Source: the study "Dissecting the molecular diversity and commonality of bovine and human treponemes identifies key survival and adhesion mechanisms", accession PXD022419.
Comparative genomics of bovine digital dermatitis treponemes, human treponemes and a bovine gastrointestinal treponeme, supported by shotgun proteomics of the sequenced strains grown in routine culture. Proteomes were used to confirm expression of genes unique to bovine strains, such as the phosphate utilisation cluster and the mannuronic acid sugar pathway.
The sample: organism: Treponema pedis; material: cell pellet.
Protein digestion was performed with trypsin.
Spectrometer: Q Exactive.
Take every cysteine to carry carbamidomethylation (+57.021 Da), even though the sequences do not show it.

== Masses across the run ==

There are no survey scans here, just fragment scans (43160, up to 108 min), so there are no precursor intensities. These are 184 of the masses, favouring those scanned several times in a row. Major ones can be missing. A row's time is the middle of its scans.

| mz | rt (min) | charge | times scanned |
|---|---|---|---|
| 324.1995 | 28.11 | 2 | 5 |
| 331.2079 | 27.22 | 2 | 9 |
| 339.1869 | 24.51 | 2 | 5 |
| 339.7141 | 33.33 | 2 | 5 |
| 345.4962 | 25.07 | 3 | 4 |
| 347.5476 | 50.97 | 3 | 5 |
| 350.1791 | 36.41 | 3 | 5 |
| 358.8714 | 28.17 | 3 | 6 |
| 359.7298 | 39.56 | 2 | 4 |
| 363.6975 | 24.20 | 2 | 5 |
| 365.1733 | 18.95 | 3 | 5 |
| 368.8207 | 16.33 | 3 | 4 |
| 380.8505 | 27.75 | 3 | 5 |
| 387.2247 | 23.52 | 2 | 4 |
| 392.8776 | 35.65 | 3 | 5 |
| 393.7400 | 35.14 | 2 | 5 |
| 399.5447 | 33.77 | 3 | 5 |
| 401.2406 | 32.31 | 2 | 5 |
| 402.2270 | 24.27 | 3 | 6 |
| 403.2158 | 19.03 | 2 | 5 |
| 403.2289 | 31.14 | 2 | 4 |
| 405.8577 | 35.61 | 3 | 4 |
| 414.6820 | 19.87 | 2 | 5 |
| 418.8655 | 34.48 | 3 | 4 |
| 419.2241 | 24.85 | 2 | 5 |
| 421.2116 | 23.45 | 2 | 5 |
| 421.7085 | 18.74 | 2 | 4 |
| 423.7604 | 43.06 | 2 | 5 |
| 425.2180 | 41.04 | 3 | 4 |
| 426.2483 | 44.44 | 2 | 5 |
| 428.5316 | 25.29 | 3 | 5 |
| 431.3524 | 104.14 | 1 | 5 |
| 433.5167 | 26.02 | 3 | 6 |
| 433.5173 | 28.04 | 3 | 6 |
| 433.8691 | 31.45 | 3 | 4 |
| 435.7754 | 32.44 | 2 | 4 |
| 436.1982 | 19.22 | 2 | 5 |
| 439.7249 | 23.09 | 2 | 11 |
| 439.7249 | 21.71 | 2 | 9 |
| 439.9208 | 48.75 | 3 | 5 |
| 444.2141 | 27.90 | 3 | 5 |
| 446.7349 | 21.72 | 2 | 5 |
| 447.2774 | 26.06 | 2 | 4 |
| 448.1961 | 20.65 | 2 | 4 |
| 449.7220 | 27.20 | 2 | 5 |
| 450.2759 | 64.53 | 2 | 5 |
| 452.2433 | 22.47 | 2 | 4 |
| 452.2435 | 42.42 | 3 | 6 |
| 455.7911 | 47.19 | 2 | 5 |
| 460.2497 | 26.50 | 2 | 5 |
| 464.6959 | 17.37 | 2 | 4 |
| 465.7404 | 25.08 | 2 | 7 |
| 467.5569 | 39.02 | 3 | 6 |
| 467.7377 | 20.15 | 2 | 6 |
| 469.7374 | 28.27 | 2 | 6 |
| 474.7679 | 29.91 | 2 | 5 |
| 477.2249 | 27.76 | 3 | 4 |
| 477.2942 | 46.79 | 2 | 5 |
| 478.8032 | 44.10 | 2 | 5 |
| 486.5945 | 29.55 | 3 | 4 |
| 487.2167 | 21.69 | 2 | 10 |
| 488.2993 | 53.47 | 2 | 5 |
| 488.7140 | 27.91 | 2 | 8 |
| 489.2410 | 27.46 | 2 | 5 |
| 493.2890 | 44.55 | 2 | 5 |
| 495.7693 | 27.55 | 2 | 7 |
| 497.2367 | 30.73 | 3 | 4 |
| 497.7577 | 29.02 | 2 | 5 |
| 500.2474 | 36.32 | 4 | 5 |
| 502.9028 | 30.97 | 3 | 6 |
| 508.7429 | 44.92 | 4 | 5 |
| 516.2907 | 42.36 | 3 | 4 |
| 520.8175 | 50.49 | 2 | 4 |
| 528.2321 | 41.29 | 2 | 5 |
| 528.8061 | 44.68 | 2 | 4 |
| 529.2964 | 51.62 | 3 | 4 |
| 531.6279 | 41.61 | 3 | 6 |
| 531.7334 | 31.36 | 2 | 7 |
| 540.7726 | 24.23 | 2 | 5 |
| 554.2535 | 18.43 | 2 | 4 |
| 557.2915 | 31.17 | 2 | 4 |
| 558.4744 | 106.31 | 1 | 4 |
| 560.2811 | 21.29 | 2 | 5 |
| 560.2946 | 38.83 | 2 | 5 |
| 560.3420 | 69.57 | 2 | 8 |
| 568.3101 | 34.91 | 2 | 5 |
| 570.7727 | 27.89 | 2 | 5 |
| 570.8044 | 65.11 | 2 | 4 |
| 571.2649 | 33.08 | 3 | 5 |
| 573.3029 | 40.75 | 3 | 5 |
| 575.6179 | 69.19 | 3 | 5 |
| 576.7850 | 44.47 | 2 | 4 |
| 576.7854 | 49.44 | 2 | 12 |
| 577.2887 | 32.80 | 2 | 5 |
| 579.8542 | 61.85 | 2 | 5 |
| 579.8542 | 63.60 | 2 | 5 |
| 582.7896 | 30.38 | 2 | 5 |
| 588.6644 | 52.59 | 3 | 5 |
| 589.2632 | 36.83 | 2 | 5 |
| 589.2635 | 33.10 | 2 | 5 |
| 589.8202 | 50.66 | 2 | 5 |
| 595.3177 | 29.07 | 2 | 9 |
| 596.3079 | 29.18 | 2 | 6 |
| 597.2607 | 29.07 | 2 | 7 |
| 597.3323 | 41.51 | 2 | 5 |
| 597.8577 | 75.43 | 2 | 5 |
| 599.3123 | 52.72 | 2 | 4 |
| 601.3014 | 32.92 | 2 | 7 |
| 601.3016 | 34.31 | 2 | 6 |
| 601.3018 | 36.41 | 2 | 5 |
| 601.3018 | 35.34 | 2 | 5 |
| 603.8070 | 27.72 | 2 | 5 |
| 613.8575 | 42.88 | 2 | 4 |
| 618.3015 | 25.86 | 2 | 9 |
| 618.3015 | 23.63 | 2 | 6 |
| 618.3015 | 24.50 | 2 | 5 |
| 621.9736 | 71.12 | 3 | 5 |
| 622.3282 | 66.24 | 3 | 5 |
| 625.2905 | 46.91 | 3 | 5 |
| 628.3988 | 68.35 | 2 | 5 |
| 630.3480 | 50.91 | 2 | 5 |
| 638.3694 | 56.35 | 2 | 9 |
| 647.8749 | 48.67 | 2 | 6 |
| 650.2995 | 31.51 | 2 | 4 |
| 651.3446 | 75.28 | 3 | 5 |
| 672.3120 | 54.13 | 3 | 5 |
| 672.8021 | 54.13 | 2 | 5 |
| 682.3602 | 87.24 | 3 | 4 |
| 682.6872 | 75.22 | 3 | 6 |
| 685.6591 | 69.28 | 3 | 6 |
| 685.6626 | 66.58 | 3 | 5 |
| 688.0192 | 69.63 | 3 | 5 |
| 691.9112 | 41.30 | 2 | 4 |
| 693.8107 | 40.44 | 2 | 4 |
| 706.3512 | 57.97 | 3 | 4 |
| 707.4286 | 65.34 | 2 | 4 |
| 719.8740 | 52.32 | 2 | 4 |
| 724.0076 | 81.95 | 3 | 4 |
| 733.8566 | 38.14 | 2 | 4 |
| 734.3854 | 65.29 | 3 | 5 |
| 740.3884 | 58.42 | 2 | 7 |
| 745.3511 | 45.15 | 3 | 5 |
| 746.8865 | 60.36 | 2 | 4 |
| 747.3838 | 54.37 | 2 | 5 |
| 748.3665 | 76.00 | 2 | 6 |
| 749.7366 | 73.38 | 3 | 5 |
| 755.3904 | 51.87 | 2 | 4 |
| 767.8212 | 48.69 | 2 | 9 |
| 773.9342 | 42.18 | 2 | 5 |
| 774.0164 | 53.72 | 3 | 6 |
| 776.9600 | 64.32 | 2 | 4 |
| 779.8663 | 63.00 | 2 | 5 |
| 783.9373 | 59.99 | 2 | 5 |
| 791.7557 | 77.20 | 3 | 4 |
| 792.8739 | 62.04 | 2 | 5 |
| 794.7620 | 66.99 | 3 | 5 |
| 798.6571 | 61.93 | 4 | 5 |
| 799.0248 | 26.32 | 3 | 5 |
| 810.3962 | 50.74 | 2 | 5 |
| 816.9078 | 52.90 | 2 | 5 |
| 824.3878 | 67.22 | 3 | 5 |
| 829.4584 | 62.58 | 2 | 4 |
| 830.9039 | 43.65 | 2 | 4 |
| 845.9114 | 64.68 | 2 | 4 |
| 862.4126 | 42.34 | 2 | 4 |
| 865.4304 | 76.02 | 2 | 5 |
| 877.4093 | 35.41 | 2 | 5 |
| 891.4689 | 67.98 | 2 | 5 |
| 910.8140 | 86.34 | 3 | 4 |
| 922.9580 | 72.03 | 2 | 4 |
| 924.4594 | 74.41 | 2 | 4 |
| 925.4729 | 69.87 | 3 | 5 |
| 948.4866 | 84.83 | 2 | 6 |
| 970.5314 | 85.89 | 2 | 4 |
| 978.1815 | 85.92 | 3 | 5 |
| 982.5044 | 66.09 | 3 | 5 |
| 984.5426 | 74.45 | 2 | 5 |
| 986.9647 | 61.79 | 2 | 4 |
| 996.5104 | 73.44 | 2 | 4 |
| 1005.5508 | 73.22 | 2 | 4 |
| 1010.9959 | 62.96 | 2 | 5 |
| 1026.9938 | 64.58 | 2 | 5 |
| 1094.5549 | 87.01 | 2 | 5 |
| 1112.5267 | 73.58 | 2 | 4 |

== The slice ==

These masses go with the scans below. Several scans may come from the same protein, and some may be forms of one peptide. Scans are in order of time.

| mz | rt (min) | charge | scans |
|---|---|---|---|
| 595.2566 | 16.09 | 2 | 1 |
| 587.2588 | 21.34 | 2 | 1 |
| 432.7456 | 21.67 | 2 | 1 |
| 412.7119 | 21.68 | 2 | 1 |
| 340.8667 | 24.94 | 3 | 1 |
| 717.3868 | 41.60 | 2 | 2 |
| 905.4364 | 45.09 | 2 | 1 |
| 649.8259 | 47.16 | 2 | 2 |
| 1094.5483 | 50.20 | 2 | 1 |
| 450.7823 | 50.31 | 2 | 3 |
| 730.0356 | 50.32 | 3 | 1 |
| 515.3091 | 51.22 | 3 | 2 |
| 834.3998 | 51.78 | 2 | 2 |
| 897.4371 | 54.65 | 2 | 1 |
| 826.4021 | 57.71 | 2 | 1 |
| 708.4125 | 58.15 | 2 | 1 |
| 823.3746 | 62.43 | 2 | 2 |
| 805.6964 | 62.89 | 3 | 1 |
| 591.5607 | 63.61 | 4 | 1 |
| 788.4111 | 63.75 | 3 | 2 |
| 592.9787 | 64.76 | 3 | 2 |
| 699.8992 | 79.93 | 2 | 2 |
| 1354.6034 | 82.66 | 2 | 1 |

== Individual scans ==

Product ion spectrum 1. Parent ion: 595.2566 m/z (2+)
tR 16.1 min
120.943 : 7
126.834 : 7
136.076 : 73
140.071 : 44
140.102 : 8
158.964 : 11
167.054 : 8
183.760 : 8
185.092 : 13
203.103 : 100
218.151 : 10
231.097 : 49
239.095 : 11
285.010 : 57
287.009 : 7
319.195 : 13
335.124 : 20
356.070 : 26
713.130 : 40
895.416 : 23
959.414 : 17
Peak labels:
* 136.076 = immonium Y
* 203.103 = a2
* 218.151 = y2
* 231.097 = b2
* 319.195 = y3
* 895.416 = y8-CH4SO
* 959.414 = y8
Candidates, best first:
1. TEYNSEM[Oxidation]TAK [high, 90%]
Source protein: Oligoendopeptidase F (TPE_0617, S5ZYI4, Treponema pedis)

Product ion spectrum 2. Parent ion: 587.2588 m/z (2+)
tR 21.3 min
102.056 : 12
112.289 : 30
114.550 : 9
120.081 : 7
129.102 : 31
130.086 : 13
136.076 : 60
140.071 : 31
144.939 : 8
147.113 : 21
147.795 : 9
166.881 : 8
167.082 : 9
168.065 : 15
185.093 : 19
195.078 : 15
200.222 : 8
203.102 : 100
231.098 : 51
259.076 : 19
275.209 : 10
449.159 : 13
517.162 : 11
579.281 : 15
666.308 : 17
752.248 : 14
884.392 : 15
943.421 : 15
Peak labels:
* 102.056 = immonium E
* 129.102 = y1-H2O
* 130.086 = y1-NH3
* 136.076 = immonium Y
* 147.113 = y1
* 203.102 = a2
* 231.098 = b2
* 579.281 = y5
* 666.308 = y6
* 943.421 = y8
Candidates, best first:
1. TEYNSEMTAK [high, 90%]
Source protein: Oligoendopeptidase F (TPE_0617, S5ZYI4, Treponema pedis)

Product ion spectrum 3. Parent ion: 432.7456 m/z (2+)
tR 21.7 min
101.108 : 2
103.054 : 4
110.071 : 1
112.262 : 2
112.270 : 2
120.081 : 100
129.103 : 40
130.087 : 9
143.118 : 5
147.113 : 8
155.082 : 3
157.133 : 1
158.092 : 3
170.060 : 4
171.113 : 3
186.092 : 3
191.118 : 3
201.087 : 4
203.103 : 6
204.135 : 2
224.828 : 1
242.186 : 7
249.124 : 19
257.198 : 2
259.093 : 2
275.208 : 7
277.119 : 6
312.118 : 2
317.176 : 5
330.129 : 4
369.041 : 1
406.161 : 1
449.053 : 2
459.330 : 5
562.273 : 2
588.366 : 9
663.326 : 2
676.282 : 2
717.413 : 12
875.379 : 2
Peak labels:
* 101.108 = immonium K
* 120.081 = immonium F
* 129.103 = y1-H2O
* 130.087 = y1-NH3
* 147.113 = y1
* 201.087 = int. EA
* 242.186 = int. LK
* 249.124 = a2
* 257.198 = y2-H2O
* 259.093 = int. EE
* 275.208 = y2
* 277.119 = b2
* 312.118 = int. EEA-H2O
* 330.129 = int. EEA
* 406.161 = b3
* 459.330 = y4
* 588.366 = y5
* 717.413 = y6
Candidates, best first:
1. FEEALKK [very high, 99%]
Source protein: Oligoendopeptidase F (TPE_0617, S5ZYI4, Treponema pedis)

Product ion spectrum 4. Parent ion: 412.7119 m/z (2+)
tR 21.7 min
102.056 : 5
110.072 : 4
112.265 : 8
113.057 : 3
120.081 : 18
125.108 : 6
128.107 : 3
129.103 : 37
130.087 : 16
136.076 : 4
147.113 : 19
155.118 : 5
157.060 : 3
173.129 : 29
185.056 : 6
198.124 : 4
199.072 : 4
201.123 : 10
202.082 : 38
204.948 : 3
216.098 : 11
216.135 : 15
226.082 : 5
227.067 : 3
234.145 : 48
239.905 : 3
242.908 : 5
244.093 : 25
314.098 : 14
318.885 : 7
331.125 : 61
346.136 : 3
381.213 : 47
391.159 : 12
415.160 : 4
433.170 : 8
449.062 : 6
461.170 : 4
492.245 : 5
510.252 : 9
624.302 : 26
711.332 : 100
Peak labels:
* 102.056 = immonium E
* 120.081 = immonium F
* 129.103 = y1-H2O
* 130.087 = y1-NH3
* 147.113 = y1
* 173.129 = a2
* 201.123 = b2
* 202.082 = int. SN
* 216.098 = int. NE-CO
* 216.135 = y2-H2O
* 226.082 = int. NE-H2O
* 234.145 = y2
* 244.093 = int. NE
* 331.125 = int. SNE
* 381.213 = y3
* 391.159 = int. NEF
* 492.245 = y4-H2O
* 510.252 = y4
* 624.302 = y5
* 711.332 = y6
Candidates, best first:
1. LSNEFSK [very high, 99%]
Source protein: Oligoendopeptidase F (TPE_0617, S5ZYI4, Treponema pedis)

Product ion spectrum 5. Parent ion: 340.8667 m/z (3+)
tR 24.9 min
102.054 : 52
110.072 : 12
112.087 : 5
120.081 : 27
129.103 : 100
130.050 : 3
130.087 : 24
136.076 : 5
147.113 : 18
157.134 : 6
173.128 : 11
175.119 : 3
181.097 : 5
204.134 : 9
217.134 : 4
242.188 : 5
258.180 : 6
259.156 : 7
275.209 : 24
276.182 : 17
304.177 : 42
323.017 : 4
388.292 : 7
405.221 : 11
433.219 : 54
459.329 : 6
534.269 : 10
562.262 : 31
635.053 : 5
Relative to scan 3, the neutral mass is about 156.10 Da heavier. Shared peaks include scan 3's y1, y2 and y4. Moved by the same mass: scan 3's b2 to 433.219 (b3 here), b3 to 562.262 (b4 here).
Peak labels:
* 102.054 = immonium E
* 112.087 = immonium R-NH3
* 120.081 = immonium F
* 129.103 = y1-H2O
* 130.087 = y1-NH3
* 147.113 = y1
* 242.188 = int. LK
* 258.180 = y2-NH3
* 275.209 = y2
* 276.182 = a2
* 304.177 = b2
* 388.292 = y3
* 405.221 = a3
* 433.219 = b3
* 459.329 = y4
* 534.269 = a4
* 562.262 = b4
Candidates, best first:
1. RFEEALKK [very high, 99%]
Source protein: Oligoendopeptidase F (TPE_0617, S5ZYI4, Treponema pedis)

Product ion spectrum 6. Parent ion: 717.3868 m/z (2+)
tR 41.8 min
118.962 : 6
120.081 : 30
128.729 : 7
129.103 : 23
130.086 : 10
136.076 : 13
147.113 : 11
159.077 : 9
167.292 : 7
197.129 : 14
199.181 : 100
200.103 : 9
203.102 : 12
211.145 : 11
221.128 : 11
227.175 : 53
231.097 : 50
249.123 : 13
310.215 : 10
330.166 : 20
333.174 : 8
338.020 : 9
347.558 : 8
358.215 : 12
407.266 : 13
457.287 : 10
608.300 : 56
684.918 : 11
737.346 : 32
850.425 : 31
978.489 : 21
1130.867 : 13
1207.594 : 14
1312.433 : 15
Peak labels:
* 120.081 = immonium F
* 129.103 = y1-H2O
* 130.086 = y1-NH3
* 147.113 = y1
* 159.077 = int. AS
* 199.181 = a2
* 200.103 = int. AQ
* 227.175 = b2
* 333.174 = y3
* 608.300 = y5
* 737.346 = y6
* 850.425 = y7
* 978.489 = y8
* 1207.594 = y11
Candidates, best first:
1. LIASAQIEFQGEK [very high, 99%]
Source protein: Oligoendopeptidase F (TPE_0617, S5ZYI4, Treponema pedis)

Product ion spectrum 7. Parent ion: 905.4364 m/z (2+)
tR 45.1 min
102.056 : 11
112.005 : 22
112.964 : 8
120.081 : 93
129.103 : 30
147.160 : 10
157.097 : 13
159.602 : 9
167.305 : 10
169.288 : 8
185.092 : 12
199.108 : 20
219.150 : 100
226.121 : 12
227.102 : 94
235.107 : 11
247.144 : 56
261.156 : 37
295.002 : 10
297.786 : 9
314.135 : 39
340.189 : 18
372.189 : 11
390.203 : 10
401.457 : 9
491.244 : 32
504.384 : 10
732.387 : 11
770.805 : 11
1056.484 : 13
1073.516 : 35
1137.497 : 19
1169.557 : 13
Peak labels:
* 102.056 = immonium E
* 120.081 = immonium F
* 129.103 = y1-H2O
* 157.097 = int. SP-CO
* 185.092 = int. SP
* 199.108 = int. PE-CO
* 219.150 = a2
* 227.102 = int. PE
* 235.107 = int. FS
* 247.144 = b2
* 261.156 = y2
* 314.135 = int. SPE
* 340.189 = int. PEI
* 372.189 = y3-H2O
* 390.203 = y3
* 491.244 = y4
* 732.387 = y6
* 1073.516 = y9-CH4SO
* 1137.497 = y9
Candidates, best first:
1. VFSPEIM[Oxidation]EELQTENK [high, 90%]
Source protein: Oligoendopeptidase F (TPE_0617, S5ZYI4, Treponema pedis)

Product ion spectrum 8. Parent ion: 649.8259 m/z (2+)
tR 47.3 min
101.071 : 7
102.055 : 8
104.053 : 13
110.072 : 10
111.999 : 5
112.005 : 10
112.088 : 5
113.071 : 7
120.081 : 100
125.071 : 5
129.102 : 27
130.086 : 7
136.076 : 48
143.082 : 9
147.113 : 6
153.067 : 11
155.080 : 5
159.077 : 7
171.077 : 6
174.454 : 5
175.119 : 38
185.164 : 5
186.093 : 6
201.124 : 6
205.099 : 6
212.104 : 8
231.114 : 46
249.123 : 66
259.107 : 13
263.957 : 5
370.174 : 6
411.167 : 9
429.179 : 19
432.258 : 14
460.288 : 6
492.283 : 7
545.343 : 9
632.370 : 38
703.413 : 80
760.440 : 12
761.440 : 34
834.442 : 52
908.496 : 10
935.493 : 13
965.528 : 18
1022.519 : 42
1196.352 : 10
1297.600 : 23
Peak labels:
* 102.055 = a1
* 104.053 = immonium M
* 112.088 = immonium R-NH3
* 120.081 = immonium F
* 159.077 = int. AS
* 175.119 = y1
* 201.124 = int. SL
* 249.123 = a2
* 259.107 = b2-H2O
* 432.258 = y4
* 545.343 = y5
* 632.370 = y6
* 703.413 = y7
* 834.442 = y8
* 935.493 = y9
* 1022.519 = y10
Candidates, best first:
1. EFSTMASLASVR [very high, 99%]
Source protein: Oligoendopeptidase F (TPE_0617, S5ZYI4, Treponema pedis)

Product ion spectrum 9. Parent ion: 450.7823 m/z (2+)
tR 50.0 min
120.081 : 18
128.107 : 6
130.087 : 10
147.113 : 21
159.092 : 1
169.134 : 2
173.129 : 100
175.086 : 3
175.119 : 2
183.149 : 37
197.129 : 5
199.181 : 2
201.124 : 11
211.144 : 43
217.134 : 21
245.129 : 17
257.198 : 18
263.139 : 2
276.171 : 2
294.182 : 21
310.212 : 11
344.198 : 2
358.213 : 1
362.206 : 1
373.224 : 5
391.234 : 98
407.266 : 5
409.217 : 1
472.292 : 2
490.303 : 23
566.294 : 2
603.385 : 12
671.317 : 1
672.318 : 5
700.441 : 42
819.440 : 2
Peak labels:
* 120.081 = immonium F
* 130.087 = y1-NH3
* 147.113 = y1
* 169.134 = int. VP-CO
* 173.129 = a2
* 183.149 = int. LP-CO
* 197.129 = int. VP
* 201.124 = b2
* 211.144 = int. LP
* 217.134 = int. PF-CO
* 245.129 = int. PF
* 276.171 = y2-H2O
* 294.182 = y2
* 310.212 = int. PLV
* 344.198 = int. VPF
* 373.224 = y3-H2O
* 391.234 = y3
* 407.266 = y7^2
* 472.292 = y4-H2O
* 490.303 = y4
* 603.385 = y5
* 700.441 = y6
Candidates, best first:
1. SLPLVPFK [very high, 99%]
Source protein: Oligoendopeptidase F (TPE_0617, S5ZYI4, Treponema pedis)

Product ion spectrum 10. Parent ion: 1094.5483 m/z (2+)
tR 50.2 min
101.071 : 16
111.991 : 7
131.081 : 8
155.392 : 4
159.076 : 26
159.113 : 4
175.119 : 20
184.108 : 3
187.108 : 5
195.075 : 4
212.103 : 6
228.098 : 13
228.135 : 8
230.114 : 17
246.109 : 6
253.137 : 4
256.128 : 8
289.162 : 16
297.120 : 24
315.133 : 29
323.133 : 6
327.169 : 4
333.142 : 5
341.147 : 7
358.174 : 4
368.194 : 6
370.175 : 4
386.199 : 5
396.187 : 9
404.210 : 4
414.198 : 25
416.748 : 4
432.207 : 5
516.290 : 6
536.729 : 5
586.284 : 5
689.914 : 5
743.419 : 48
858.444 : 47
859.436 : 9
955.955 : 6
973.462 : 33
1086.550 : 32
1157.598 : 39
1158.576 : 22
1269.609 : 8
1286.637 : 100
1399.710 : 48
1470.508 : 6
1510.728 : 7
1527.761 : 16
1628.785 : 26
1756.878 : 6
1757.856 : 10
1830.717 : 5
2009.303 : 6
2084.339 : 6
Peak labels:
* 101.071 = immonium Q
* 131.081 = a2
* 159.076 = b2
* 159.113 = int. SV-CO
* 175.119 = y1
* 187.108 = int. SV
* 212.103 = int. QT-H2O
* 228.098 = b3-H2O
* 228.135 = int. VQ
* 230.114 = int. QT
* 246.109 = b3
* 289.162 = y2
* 315.133 = b4-H2O
* 333.142 = b4
* 358.174 = int. QTQ
* 414.198 = b5-H2O
* 432.207 = b5
* 516.290 = y4
* 743.419 = y6
* 858.444 = y7
* 973.462 = y8
* 1086.550 = y9
* 1157.598 = y10
* 1269.609 = y11-NH3
* 1286.637 = y11
* 1399.710 = y12
* 1510.728 = y13-NH3
* 1527.761 = y13
* 1756.878 = y15
Candidates, best first:
1. SASSVQTQIEAIDDVQNINR [very high, 99%]
Source protein: Oligoendopeptidase F (TPE_0617, S5ZYI4, Treponema pedis)

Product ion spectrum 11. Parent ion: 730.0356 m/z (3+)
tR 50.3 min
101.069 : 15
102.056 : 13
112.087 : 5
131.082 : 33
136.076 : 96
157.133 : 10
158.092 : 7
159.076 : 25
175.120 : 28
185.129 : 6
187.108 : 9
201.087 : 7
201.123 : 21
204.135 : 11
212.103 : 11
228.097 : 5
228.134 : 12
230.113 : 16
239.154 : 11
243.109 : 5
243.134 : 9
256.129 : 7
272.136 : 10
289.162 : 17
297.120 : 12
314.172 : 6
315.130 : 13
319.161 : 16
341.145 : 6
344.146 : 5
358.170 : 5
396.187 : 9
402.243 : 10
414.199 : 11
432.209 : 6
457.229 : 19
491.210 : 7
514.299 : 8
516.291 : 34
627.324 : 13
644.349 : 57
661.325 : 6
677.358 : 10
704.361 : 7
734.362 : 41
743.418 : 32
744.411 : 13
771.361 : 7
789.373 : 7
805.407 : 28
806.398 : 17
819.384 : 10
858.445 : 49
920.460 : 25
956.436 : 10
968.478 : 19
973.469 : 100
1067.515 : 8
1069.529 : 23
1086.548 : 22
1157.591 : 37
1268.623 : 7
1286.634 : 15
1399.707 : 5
The same neutral mass as scan 10, in a different charge state and at about the same time. Recurring here: scan 10's y4, y6, y7, y8, y9, y10, y11 and y12.
Peak labels:
* 102.056 = immonium E
* 112.087 = immonium R-NH3
* 131.082 = a2
* 157.133 = int. AI-CO
* 158.092 = y1-NH3
* 159.076 = b2
* 175.120 = y1
* 185.129 = int. AI
* 187.108 = int. SV
* 201.087 = int. EA
* 212.103 = int. QT-H2O
* 228.097 = b3-H2O
* 228.134 = int. VQ
* 230.113 = int. QT
* 243.109 = int. QN
* 243.134 = int. IE
* 272.136 = y2-NH3
* 289.162 = y2
* 314.172 = int. IEA
* 315.130 = b4-H2O
* 344.146 = int. IDD
* 358.170 = int. QTQ
* 402.243 = y3
* 414.199 = b5-H2O
* 432.209 = b5
* 516.291 = y4
* 627.324 = y5-NH3
* 644.349 = y5
* 661.325 = b7
* 743.418 = y6
* 771.361 = b8-H2O
* 789.373 = b8
* 806.398 = y14-NH3^2
* 858.445 = y7
* 956.436 = y8-NH3
* 973.469 = y8
* 1069.529 = y9-NH3
* 1086.548 = y9
* 1157.591 = y10
* 1268.623 = y11-H2O
* 1286.634 = y11
* 1399.707 = y12
Candidates, best first:
1. SASSVQTQIEAIDDVQNINR [very high, 99%]
Source protein: Oligoendopeptidase F (TPE_0617, S5ZYI4, Treponema pedis)
Likely co-fragmented peptide: RPAFFDAYGDNLDTNAVDGK, 3+, precursor 729.34. Ions: y2 204.135, y3 319.161, y7 704.361, b6 734.362, y8 819.384

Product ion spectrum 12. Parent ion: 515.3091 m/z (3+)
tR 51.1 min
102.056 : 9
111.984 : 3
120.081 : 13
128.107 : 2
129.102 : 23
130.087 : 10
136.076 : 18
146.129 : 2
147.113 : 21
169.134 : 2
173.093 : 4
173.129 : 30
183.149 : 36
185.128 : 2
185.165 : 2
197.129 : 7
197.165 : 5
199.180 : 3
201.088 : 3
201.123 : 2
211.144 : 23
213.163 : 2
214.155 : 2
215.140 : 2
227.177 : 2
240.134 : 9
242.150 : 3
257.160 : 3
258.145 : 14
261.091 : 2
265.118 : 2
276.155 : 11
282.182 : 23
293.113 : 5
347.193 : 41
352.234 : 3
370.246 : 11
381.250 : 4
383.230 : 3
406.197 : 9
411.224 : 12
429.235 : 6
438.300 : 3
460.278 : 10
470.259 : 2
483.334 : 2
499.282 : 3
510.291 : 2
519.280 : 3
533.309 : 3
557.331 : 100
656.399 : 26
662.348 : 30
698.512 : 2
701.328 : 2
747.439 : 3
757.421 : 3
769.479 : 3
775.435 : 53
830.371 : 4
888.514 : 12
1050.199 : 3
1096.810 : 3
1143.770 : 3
Peak labels:
* 102.056 = immonium E
* 120.081 = b2-H2O^2
* 129.102 = y1-H2O
* 130.087 = y1-NH3
* 136.076 = immonium Y
* 147.113 = y1
* 169.134 = int. VP-CO
* 173.093 = int. AE-CO
* 183.149 = int. PI-CO
* 185.128 = int. IA
* 197.129 = int. VP
* 199.180 = int. LI-CO
* 201.088 = int. AE
* 211.144 = int. PI
* 214.155 = int. QI-CO
* 227.177 = int. LI
* 240.134 = b2-NH3
* 242.150 = int. QI
* 257.160 = b2
* 258.145 = y2-H2O
* 265.118 = int. YE-CO
* 276.155 = y2
* 282.182 = int. PIA
* 293.113 = int. YE
* 347.193 = y3
* 352.234 = b3-H2O
* 370.246 = b3
* 381.250 = int. VPIA
* 406.197 = int. IYE
* 411.224 = int. PIAE
* 460.278 = y4
* 519.280 = int. IYEL
* 533.309 = b4
* 557.331 = y5
* 656.399 = y6
* 662.348 = b5
* 747.439 = a6
* 757.421 = b6-H2O
* 769.479 = y7
* 775.435 = b6
* 888.514 = b7
Candidates, best first:
1. KQIYELIVPIAEK [very high, 99%]
Source protein: Oligoendopeptidase F (TPE_0617, S5ZYI4, Treponema pedis)

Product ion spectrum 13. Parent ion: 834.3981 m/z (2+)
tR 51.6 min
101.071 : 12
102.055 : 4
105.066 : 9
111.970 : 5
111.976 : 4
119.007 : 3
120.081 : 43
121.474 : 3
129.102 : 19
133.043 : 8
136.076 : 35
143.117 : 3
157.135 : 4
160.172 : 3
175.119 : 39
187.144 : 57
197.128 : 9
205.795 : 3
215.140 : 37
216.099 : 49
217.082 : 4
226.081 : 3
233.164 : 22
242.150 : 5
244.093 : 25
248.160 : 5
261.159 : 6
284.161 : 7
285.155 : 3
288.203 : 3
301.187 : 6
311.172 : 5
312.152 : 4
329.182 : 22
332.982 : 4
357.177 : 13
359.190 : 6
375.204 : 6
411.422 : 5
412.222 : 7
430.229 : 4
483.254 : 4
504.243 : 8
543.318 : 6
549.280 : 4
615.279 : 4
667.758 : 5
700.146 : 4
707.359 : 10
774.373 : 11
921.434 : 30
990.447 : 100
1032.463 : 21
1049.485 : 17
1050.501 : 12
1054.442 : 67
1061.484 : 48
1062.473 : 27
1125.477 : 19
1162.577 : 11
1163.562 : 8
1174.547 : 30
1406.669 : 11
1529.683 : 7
Peak labels:
* 101.071 = immonium Q
* 120.081 = immonium F
* 175.119 = y1
* 187.144 = a2
* 197.128 = b2-H2O
* 215.140 = b2
* 284.161 = b3-H2O
* 311.172 = int. LSQ-H2O
* 329.182 = int. LSQ
* 412.222 = b4-H2O
* 430.229 = b4
* 543.318 = b5
* 990.447 = y8-CH4SO
* 1054.442 = y8
* 1061.484 = y9-CH4SO
* 1125.477 = y9
Candidates, best first:
1. TLSQLAPFM[Oxidation]QNMDR [moderate, 70%]
2. TLSQLAPFMQNM[Oxidation]DR [very low, 20%]
Positional isomers that this scan does not fully resolve.
Source protein: Oligoendopeptidase F (TPE_0617, S5ZYI4, Treponema pedis)
Likely co-fragmented peptide: FINELQFGGENEIR, 2+, precursor 833.42. Ions: b2 261.159, y2 288.203, b3 375.204, b4 504.243, y7 774.373, y10 1162.577

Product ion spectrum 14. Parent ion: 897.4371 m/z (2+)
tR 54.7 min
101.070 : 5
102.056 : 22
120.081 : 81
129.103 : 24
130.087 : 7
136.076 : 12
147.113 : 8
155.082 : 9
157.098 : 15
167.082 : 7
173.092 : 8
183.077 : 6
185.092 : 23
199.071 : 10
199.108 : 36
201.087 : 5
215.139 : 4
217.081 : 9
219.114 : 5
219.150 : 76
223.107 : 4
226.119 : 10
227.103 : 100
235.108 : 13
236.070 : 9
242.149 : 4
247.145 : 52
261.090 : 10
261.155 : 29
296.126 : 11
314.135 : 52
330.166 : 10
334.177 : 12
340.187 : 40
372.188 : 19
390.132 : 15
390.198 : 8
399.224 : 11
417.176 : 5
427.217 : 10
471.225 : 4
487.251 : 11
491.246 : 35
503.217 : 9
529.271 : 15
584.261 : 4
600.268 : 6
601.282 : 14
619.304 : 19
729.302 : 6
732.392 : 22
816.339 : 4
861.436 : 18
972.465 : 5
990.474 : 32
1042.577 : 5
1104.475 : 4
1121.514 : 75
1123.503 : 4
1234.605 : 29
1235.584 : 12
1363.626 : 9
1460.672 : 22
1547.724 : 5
Compared with scan 7, this peptide measures about 16.00 Da lighter. Recurring here: scan 7's b2, y2, y3, y4 and y6. Shifted by that mass: that scan's y9 to 1121.514.
Peak labels:
* 101.070 = immonium Q
* 102.056 = immonium E
* 120.081 = immonium F
* 129.103 = y1-H2O
* 130.087 = y1-NH3
* 147.113 = y1
* 157.098 = int. SP-CO
* 167.082 = int. SP-H2O
* 185.092 = int. SP
* 199.108 = int. PE-CO
* 219.150 = a2
* 227.103 = int. PE
* 235.108 = int. FS
* 242.149 = int. LQ
* 247.145 = b2
* 261.090 = int. ME
* 261.155 = y2
* 296.126 = int. SPE-H2O
* 314.135 = int. SPE
* 334.177 = b3
* 340.187 = int. PEI
* 372.188 = y3-H2O
* 390.132 = int. MEE
* 390.198 = y3
* 427.217 = int. SPEI
* 471.225 = int. PEIM
* 491.246 = y4
* 503.217 = int. EIME
* 600.268 = int. PEIME
* 619.304 = y5
* 732.392 = y6
* 861.436 = y7
* 972.465 = y8-H2O
* 990.474 = y8
* 1121.514 = y9
* 1234.605 = y10
* 1547.724 = y13
Candidates, best first:
1. VFSPEIMEELQTENK [very high, 99%]
Source protein: Oligoendopeptidase F (TPE_0617, S5ZYI4, Treponema pedis)

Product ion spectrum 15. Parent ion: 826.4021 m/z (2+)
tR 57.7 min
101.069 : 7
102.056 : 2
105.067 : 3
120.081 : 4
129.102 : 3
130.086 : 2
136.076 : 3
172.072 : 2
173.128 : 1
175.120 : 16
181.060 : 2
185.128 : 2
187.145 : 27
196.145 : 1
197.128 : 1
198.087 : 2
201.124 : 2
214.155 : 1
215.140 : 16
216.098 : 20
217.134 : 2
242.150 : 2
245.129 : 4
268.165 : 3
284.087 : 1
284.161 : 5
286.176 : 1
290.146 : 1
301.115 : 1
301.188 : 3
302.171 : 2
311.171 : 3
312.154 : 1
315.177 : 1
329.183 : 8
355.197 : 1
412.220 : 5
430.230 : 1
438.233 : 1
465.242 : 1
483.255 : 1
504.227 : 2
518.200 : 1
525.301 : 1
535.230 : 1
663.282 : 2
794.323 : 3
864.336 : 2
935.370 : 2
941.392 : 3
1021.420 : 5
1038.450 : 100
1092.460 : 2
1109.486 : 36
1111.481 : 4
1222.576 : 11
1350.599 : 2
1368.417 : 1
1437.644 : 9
Peak labels:
* 101.069 = immonium Q
* 120.081 = immonium F
* 173.128 = int. LS-CO
* 175.120 = y1
* 185.128 = int. LA
* 187.145 = a2
* 197.128 = b2-H2O
* 198.087 = int. SQ-H2O
* 201.124 = int. LS
* 214.155 = int. QL-CO
* 215.140 = b2
* 216.098 = int. SQ
* 217.134 = int. PF-CO
* 242.150 = int. QL
* 245.129 = int. PF
* 284.161 = b3-H2O
* 290.146 = y2
* 302.171 = b3
* 311.171 = int. LSQ-H2O
* 329.183 = int. LSQ
* 412.220 = b4-H2O
* 430.230 = b4
* 504.227 = int. PFMQ
* 518.200 = y4-NH3
* 525.301 = b5-H2O
* 535.230 = y4
* 663.282 = y5
* 794.323 = y6
* 941.392 = y7
* 1021.420 = y8-NH3
* 1038.450 = y8
* 1092.460 = y9-NH3
* 1109.486 = y9
* 1222.576 = y10
Candidates, best first:
1. TLSQLAPFMQNMDR [very high, 99%]
Source protein: Oligoendopeptidase F (TPE_0617, S5ZYI4, Treponema pedis)

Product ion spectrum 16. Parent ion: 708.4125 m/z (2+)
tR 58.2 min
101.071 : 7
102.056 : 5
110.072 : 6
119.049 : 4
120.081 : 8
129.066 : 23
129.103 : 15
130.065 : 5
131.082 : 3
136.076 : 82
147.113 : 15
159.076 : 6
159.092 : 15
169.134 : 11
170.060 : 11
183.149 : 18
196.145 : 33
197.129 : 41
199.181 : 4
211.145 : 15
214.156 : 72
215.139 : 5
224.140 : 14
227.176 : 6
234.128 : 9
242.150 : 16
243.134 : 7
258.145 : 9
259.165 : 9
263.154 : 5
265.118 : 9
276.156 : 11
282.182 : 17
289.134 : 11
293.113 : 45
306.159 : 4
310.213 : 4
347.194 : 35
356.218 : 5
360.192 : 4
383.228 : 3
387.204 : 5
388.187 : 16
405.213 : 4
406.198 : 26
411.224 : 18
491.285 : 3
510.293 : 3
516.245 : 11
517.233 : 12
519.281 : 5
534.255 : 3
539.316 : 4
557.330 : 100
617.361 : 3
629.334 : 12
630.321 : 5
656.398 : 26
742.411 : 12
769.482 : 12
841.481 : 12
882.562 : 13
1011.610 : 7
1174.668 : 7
Against scan 12, this peptide measures about 128.10 Da lighter. Recurring here: that scan's y1, y2, y3, y5, y6 and y7. Shifted by that mass: scan 12's b3 to 242.150 (b2 here), b4 to 405.213 (b3 here), b5 to 534.255 (b4 here).
Peak labels:
* 101.071 = a1
* 102.056 = immonium E
* 129.103 = y1-H2O
* 136.076 = immonium Y
* 147.113 = y1
* 169.134 = int. VP-CO
* 183.149 = int. PI-CO
* 197.129 = int. VP
* 199.181 = int. LI-CO
* 211.145 = int. PI
* 214.156 = a2
* 215.139 = int. EL-CO
* 224.140 = b2-H2O
* 227.176 = int. LI
* 242.150 = b2
* 243.134 = int. EL
* 258.145 = y2-H2O
* 265.118 = int. YE-CO
* 276.156 = y2
* 282.182 = int. PIA
* 293.113 = int. YE
* 310.213 = int. IVP
* 347.194 = y3
* 356.218 = int. ELI
* 387.204 = b3-H2O
* 388.187 = b3-NH3
* 405.213 = b3
* 406.198 = int. IYE
* 411.224 = int. PIAE
* 516.245 = b4-H2O
* 517.233 = b4-NH3
* 519.281 = int. IYEL
* 534.255 = b4
* 539.316 = y5-H2O
* 557.330 = y5
* 629.334 = b5-H2O
* 656.398 = y6
* 742.411 = b6-H2O
* 769.482 = y7
* 841.481 = b7-H2O
* 882.562 = y8
* 1011.610 = y9
* 1174.668 = y10
Candidates, best first:
1. QIYELIVPIAEK [very high, 99%]
Source protein: Oligoendopeptidase F (TPE_0617, S5ZYI4, Treponema pedis)

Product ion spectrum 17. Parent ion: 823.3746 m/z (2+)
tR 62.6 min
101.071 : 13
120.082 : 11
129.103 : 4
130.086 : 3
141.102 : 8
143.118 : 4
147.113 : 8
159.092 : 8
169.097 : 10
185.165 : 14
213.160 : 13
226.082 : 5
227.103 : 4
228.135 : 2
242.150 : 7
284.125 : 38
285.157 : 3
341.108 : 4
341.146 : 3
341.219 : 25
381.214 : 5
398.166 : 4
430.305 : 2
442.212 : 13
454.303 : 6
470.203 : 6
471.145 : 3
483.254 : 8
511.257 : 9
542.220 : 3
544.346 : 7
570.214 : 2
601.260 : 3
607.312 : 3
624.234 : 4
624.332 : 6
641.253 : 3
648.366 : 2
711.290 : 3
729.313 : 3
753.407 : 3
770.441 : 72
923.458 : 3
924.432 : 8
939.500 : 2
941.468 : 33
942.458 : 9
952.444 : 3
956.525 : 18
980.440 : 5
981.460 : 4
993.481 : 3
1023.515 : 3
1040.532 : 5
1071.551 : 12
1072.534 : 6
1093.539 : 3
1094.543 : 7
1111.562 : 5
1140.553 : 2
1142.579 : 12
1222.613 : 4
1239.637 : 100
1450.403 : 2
Peak labels:
* 120.082 = immonium F
* 129.103 = y1-H2O
* 130.086 = y1-NH3
* 147.113 = y1
* 226.082 = b2-H2O
* 341.108 = b3-H2O
* 381.214 = y3
* 648.366 = y6
* 993.481 = y9
* 1140.553 = y10
Candidates, best first:
1. ENDFFDETGPLFSK [high, 90%]
Source protein: Oligoendopeptidase F (TPE_0617, S5ZYI4, Treponema pedis)

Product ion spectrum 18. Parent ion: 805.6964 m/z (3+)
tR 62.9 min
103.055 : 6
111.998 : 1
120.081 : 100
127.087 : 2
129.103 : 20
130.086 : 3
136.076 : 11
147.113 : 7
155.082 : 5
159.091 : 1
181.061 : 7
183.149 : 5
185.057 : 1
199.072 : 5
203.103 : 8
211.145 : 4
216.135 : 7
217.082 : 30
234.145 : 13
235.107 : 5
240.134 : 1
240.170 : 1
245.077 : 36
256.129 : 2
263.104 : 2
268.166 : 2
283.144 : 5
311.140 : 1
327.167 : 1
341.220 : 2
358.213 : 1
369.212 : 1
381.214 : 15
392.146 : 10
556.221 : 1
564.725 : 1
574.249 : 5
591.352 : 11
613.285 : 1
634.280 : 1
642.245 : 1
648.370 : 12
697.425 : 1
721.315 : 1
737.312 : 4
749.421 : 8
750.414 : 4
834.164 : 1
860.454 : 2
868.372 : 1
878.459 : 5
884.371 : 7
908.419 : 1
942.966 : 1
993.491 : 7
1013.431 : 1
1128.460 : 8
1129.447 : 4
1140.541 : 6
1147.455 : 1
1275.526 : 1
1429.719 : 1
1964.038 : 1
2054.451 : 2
Relative to scan 17, the neutral mass is about 769.33 Da heavier. The peaks in common include that scan's y1, y3, y6, y9 and y10.
Peak labels:
* 120.081 = immonium F
* 127.087 = int. GP-CO
* 129.103 = y1-H2O
* 130.086 = y1-NH3
* 136.076 = immonium Y
* 147.113 = y1
* 155.082 = int. GP
* 183.149 = int. PL-CO
* 211.145 = int. PL
* 216.135 = y2-H2O
* 217.082 = a2
* 234.145 = y2
* 235.107 = int. FS
* 245.077 = b2
* 256.129 = int. TGP
* 263.104 = int. DF
* 268.166 = int. GPL
* 283.144 = int. FY-CO
* 311.140 = int. FY
* 358.213 = int. PLF
* 369.212 = int. TGPL
* 381.214 = y3
* 392.146 = b3
* 556.221 = b9-NH3^2
* 564.725 = b9^2
* 591.352 = y5
* 642.245 = b5
* 648.370 = y6
* 749.421 = y7
* 860.454 = y8-H2O
* 878.459 = y8
* 884.371 = b14^2
* 993.491 = y9
* 1013.431 = b8
* 1128.460 = b9
* 1140.541 = y10
* 1275.526 = b10
Candidates, best first:
1. DEFYSKENDFFDETGPLFSK [very high, 99%]
Source protein: Oligoendopeptidase F (TPE_0617, S5ZYI4, Treponema pedis)

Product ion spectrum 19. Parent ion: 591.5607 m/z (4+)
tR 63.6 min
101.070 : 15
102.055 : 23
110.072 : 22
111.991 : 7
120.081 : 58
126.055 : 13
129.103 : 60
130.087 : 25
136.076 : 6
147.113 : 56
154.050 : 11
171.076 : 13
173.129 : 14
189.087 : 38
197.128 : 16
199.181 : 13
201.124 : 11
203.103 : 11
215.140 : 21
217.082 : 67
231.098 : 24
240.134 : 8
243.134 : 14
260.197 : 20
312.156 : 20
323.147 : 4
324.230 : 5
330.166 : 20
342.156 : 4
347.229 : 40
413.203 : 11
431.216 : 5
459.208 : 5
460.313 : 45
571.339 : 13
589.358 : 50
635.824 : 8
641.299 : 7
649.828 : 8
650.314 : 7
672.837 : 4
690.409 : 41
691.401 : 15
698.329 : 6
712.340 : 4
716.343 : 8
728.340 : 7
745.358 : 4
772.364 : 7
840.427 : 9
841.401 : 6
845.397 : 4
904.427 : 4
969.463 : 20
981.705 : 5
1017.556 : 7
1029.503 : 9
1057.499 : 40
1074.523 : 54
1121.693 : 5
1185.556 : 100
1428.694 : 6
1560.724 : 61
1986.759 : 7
Peak labels:
* 101.070 = immonium Q
* 102.055 = immonium E
* 110.072 = immonium H
* 120.081 = immonium F
* 129.103 = y1-H2O
* 130.087 = y1-NH3
* 147.113 = y1
* 173.129 = int. LS-CO
* 189.087 = a2
* 197.128 = int. LT-H2O
* 201.124 = int. LS
* 203.103 = int. TE-CO
* 215.140 = int. LT
* 217.082 = b2
* 231.098 = int. TE
* 243.134 = int. EL
* 260.197 = y2
* 312.156 = b3-H2O
* 323.147 = int. GHQ
* 330.166 = b3
* 342.156 = int. FGH
* 347.229 = y3
* 431.216 = a4
* 459.208 = b4
* 460.313 = y4
* 571.339 = y5-H2O
* 589.358 = y5
* 649.828 = b11^2
* 690.409 = y6
* 698.329 = b6-H2O
* 716.343 = b6
* 772.364 = b13-NH3^2
* 845.397 = b7-H2O
* 1029.503 = a9
* 1057.499 = b9
* 1185.556 = b10
* 1428.694 = b12-NH3
* 1560.724 = b13
Candidates, best first:
1. SELEKEFGHQIFDLTELSLK [very high, 99%]
Source protein: Oligoendopeptidase F (TPE_0617, S5ZYI4, Treponema pedis)

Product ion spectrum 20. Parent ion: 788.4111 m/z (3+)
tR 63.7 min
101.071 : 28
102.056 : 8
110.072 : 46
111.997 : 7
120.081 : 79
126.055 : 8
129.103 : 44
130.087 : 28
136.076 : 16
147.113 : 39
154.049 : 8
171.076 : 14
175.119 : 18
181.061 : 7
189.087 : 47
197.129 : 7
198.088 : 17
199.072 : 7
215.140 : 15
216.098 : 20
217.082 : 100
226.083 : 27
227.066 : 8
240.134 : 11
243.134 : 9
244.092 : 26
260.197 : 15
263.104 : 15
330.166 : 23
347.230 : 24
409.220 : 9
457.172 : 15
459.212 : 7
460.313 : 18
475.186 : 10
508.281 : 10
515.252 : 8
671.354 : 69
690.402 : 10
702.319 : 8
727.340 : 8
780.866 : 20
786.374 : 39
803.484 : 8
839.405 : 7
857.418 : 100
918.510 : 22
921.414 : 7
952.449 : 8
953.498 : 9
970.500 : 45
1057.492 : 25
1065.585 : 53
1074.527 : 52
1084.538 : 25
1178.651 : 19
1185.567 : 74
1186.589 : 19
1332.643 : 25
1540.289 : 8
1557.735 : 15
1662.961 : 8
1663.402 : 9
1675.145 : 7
The same neutral mass as scan 19, at another charge and at about the same time. The peaks in common include that scan's b4, b9, b10, y1, y2, y3, y4 and y6.
Peak labels:
* 101.071 = immonium Q
* 102.056 = immonium E
* 110.072 = immonium H
* 120.081 = immonium F
* 129.103 = y1-H2O
* 130.087 = y1-NH3
* 147.113 = y1
* 189.087 = a2
* 197.129 = int. LT-H2O
* 199.072 = b2-H2O
* 215.140 = int. LT
* 217.082 = b2
* 243.134 = int. EL
* 260.197 = y2
* 263.104 = int. FD
* 330.166 = b3
* 347.230 = y3
* 459.212 = b4
* 460.313 = y4
* 690.402 = y6
* 780.866 = b13^2
* 803.484 = y7
* 918.510 = y8
* 952.449 = b16^2
* 1057.492 = b9
* 1065.585 = y9
* 1178.651 = y10
* 1185.567 = b10
Candidates, best first:
1. SELEKEFGHQIFDLTELSLK [very high, 99%]
Source protein: Oligoendopeptidase F (TPE_0617, S5ZYI4, Treponema pedis)
Likely co-fragmented peptide: QDFTNLADYVSFR, 2+, precursor 788.38. Ions: y1 175.119, b2 244.092, y3 409.220, y5 671.354, y6 786.374, y7 857.418, y8 970.500, y9 1084.538

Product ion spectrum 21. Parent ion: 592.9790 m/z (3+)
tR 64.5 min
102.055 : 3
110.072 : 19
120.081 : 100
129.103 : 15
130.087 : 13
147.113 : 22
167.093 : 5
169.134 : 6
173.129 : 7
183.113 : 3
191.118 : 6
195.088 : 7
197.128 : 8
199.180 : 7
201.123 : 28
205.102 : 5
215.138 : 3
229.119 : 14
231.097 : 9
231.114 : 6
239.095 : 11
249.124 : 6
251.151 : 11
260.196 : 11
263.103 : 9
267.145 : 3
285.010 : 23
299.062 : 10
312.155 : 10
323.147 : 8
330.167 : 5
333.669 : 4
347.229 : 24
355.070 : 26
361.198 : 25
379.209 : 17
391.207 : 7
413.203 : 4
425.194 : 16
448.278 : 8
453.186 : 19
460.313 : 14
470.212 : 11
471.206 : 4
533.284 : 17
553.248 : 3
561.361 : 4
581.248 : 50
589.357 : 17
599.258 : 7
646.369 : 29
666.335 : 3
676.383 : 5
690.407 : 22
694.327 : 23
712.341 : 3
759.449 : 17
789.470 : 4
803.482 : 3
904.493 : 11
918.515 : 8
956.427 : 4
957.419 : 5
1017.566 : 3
Relative to scan 20, the neutral mass is about 586.30 Da lighter. Recurring here: scan 20's y1, y2, y3, y4, y6, y7 and y8. Moved by the same mass: that scan's b9 to 471.206 (b4 here), b10 to 599.258 (b5 here).
Peak labels:
* 102.055 = a1
* 110.072 = immonium H
* 120.081 = immonium F
* 129.103 = y1-H2O
* 130.087 = y1-NH3
* 147.113 = y1
* 167.093 = int. GH-CO
* 173.129 = int. LS-CO
* 183.113 = int. LS-H2O
* 195.088 = int. GH
* 197.128 = int. LT-H2O
* 201.123 = int. LS
* 215.138 = int. LT
* 229.119 = int. DL
* 231.097 = int. TE
* 249.124 = a2
* 260.196 = y2
* 263.103 = int. FD
* 312.155 = int. DLT-H2O
* 323.147 = int. GHQ
* 330.167 = int. DLT
* 347.229 = y3
* 379.209 = int. HQI
* 453.186 = b4-H2O
* 460.313 = y4
* 470.212 = int. FGHQ
* 471.206 = b4
* 581.248 = b5-H2O
* 589.357 = y5
* 599.258 = b5
* 690.407 = y6
* 694.327 = b6-H2O
* 712.341 = b6
* 803.482 = y7
* 918.515 = y8
* 956.427 = b8-H2O
* 957.419 = b8-NH3
Candidates, best first:
1. EFGHQIFDLTELSLK [very high, 99%]
Source protein: Oligoendopeptidase F (TPE_0617, S5ZYI4, Treponema pedis)

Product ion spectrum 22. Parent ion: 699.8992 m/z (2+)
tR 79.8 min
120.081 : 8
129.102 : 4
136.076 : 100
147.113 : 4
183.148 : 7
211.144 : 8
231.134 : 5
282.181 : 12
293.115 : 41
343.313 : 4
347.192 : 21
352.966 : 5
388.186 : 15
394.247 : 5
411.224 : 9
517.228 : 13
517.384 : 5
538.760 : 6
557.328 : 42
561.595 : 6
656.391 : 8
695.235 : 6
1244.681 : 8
Compared with scan 16, the neutral mass is about 17.03 Da lighter. The peaks in common include that scan's y1, y3, y5 and y6. Moved by the same mass: that scan's b3 to 388.186, b4 to 517.228.
Peak labels:
* 129.102 = y1-H2O
* 136.076 = immonium Y
* 147.113 = y1
* 183.148 = int. PI-CO
* 211.144 = int. PI
* 282.181 = int. PIA
* 293.115 = int. YE
* 347.192 = y3
* 388.186 = b3
* 411.224 = int. PIAE
* 517.228 = b4
* 557.328 = y5
* 656.391 = y6
Candidates, best first:
1. [Gln->pyro-Glu]-QIYELIVPIAEK [very high, 99%]
Source protein: Oligoendopeptidase F (TPE_0617, S5ZYI4, Treponema pedis)

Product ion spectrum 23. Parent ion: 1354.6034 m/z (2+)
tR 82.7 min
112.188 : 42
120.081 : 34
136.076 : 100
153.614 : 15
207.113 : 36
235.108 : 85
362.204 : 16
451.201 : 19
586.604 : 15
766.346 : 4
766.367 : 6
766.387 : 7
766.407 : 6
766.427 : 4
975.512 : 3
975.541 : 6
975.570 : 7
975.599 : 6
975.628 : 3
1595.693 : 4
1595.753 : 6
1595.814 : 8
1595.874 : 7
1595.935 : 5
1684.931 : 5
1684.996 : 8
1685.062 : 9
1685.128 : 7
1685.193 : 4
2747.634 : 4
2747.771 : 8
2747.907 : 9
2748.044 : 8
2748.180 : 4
Peak labels:
* 120.081 = immonium F
* 136.076 = immonium Y
* 207.113 = a2
* 235.108 = b2
* 766.407 = y6
Candidates, best first:
1. AYYSFFEENEAEFDSIYDELVK [low, 50%]
2. anything else [low, 50%]
Source protein: Oligoendopeptidase F (TPE_0617, S5ZYI4, Treponema pedis), if the peptide is right

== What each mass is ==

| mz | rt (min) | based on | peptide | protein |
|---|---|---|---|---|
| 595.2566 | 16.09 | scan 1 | TEYNSEM[Oxidation]TAK | Oligoendopeptidase F (S5ZYI4) |
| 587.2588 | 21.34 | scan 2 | TEYNSEMTAK | Oligoendopeptidase F (S5ZYI4) |
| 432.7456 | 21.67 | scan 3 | FEEALKK | Oligoendopeptidase F (S5ZYI4) |
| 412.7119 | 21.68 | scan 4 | LSNEFSK | Oligoendopeptidase F (S5ZYI4) |
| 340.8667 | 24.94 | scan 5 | RFEEALKK | Oligoendopeptidase F (S5ZYI4) |
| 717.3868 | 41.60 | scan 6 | LIASAQIEFQGEK | Oligoendopeptidase F (S5ZYI4) |
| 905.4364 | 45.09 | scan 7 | VFSPEIM[Oxidation]EELQTENK | Oligoendopeptidase F (S5ZYI4) |
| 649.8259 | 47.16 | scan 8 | EFSTMASLASVR | Oligoendopeptidase F (S5ZYI4) |
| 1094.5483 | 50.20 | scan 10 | SASSVQTQIEAIDDVQNINR | Oligoendopeptidase F (S5ZYI4) |
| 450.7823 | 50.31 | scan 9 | SLPLVPFK | Oligoendopeptidase F (S5ZYI4) |
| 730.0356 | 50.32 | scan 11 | SASSVQTQIEAIDDVQNINR | Oligoendopeptidase F (S5ZYI4) |
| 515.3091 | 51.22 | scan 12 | KQIYELIVPIAEK | Oligoendopeptidase F (S5ZYI4) |
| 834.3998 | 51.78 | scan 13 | TLSQLAPFM[Oxidation]QNMDR (site uncertain) | Oligoendopeptidase F (S5ZYI4) |
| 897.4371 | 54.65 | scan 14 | VFSPEIMEELQTENK | Oligoendopeptidase F (S5ZYI4) |
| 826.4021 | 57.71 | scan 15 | TLSQLAPFMQNMDR | Oligoendopeptidase F (S5ZYI4) |
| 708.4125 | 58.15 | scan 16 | QIYELIVPIAEK | Oligoendopeptidase F (S5ZYI4) |
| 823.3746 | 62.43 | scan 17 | ENDFFDETGPLFSK | Oligoendopeptidase F (S5ZYI4) |
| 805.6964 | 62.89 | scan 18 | DEFYSKENDFFDETGPLFSK | Oligoendopeptidase F (S5ZYI4) |
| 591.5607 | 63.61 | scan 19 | SELEKEFGHQIFDLTELSLK | Oligoendopeptidase F (S5ZYI4) |
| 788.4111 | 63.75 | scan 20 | SELEKEFGHQIFDLTELSLK | Oligoendopeptidase F (S5ZYI4) |
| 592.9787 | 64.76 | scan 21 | EFGHQIFDLTELSLK | Oligoendopeptidase F (S5ZYI4) |
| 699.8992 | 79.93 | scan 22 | [Gln->pyro-Glu]-QIYELIVPIAEK | Oligoendopeptidase F (S5ZYI4) |
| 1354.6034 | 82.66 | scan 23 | AYYSFFEENEAEFDSIYDELVK (uncertain) | Oligoendopeptidase F (S5ZYI4), if the peptide is right |

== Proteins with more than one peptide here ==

- Scans 1, 2, 3, 4, 5, 6, 7, 8, 9, 10, 11, 12, 13, 14, 15, 16, 17, 18, 19, 20, 21 and 22: 16 peptides of Oligoendopeptidase F (TPE_0617, S5ZYI4, Treponema pedis). These scans cover residues 9-16, 31-38, 41-72, 79-105, 114-148, 156-168, 170-183, 238-247 and 250-262 of its 576 residues. Scan 23 may belong here too.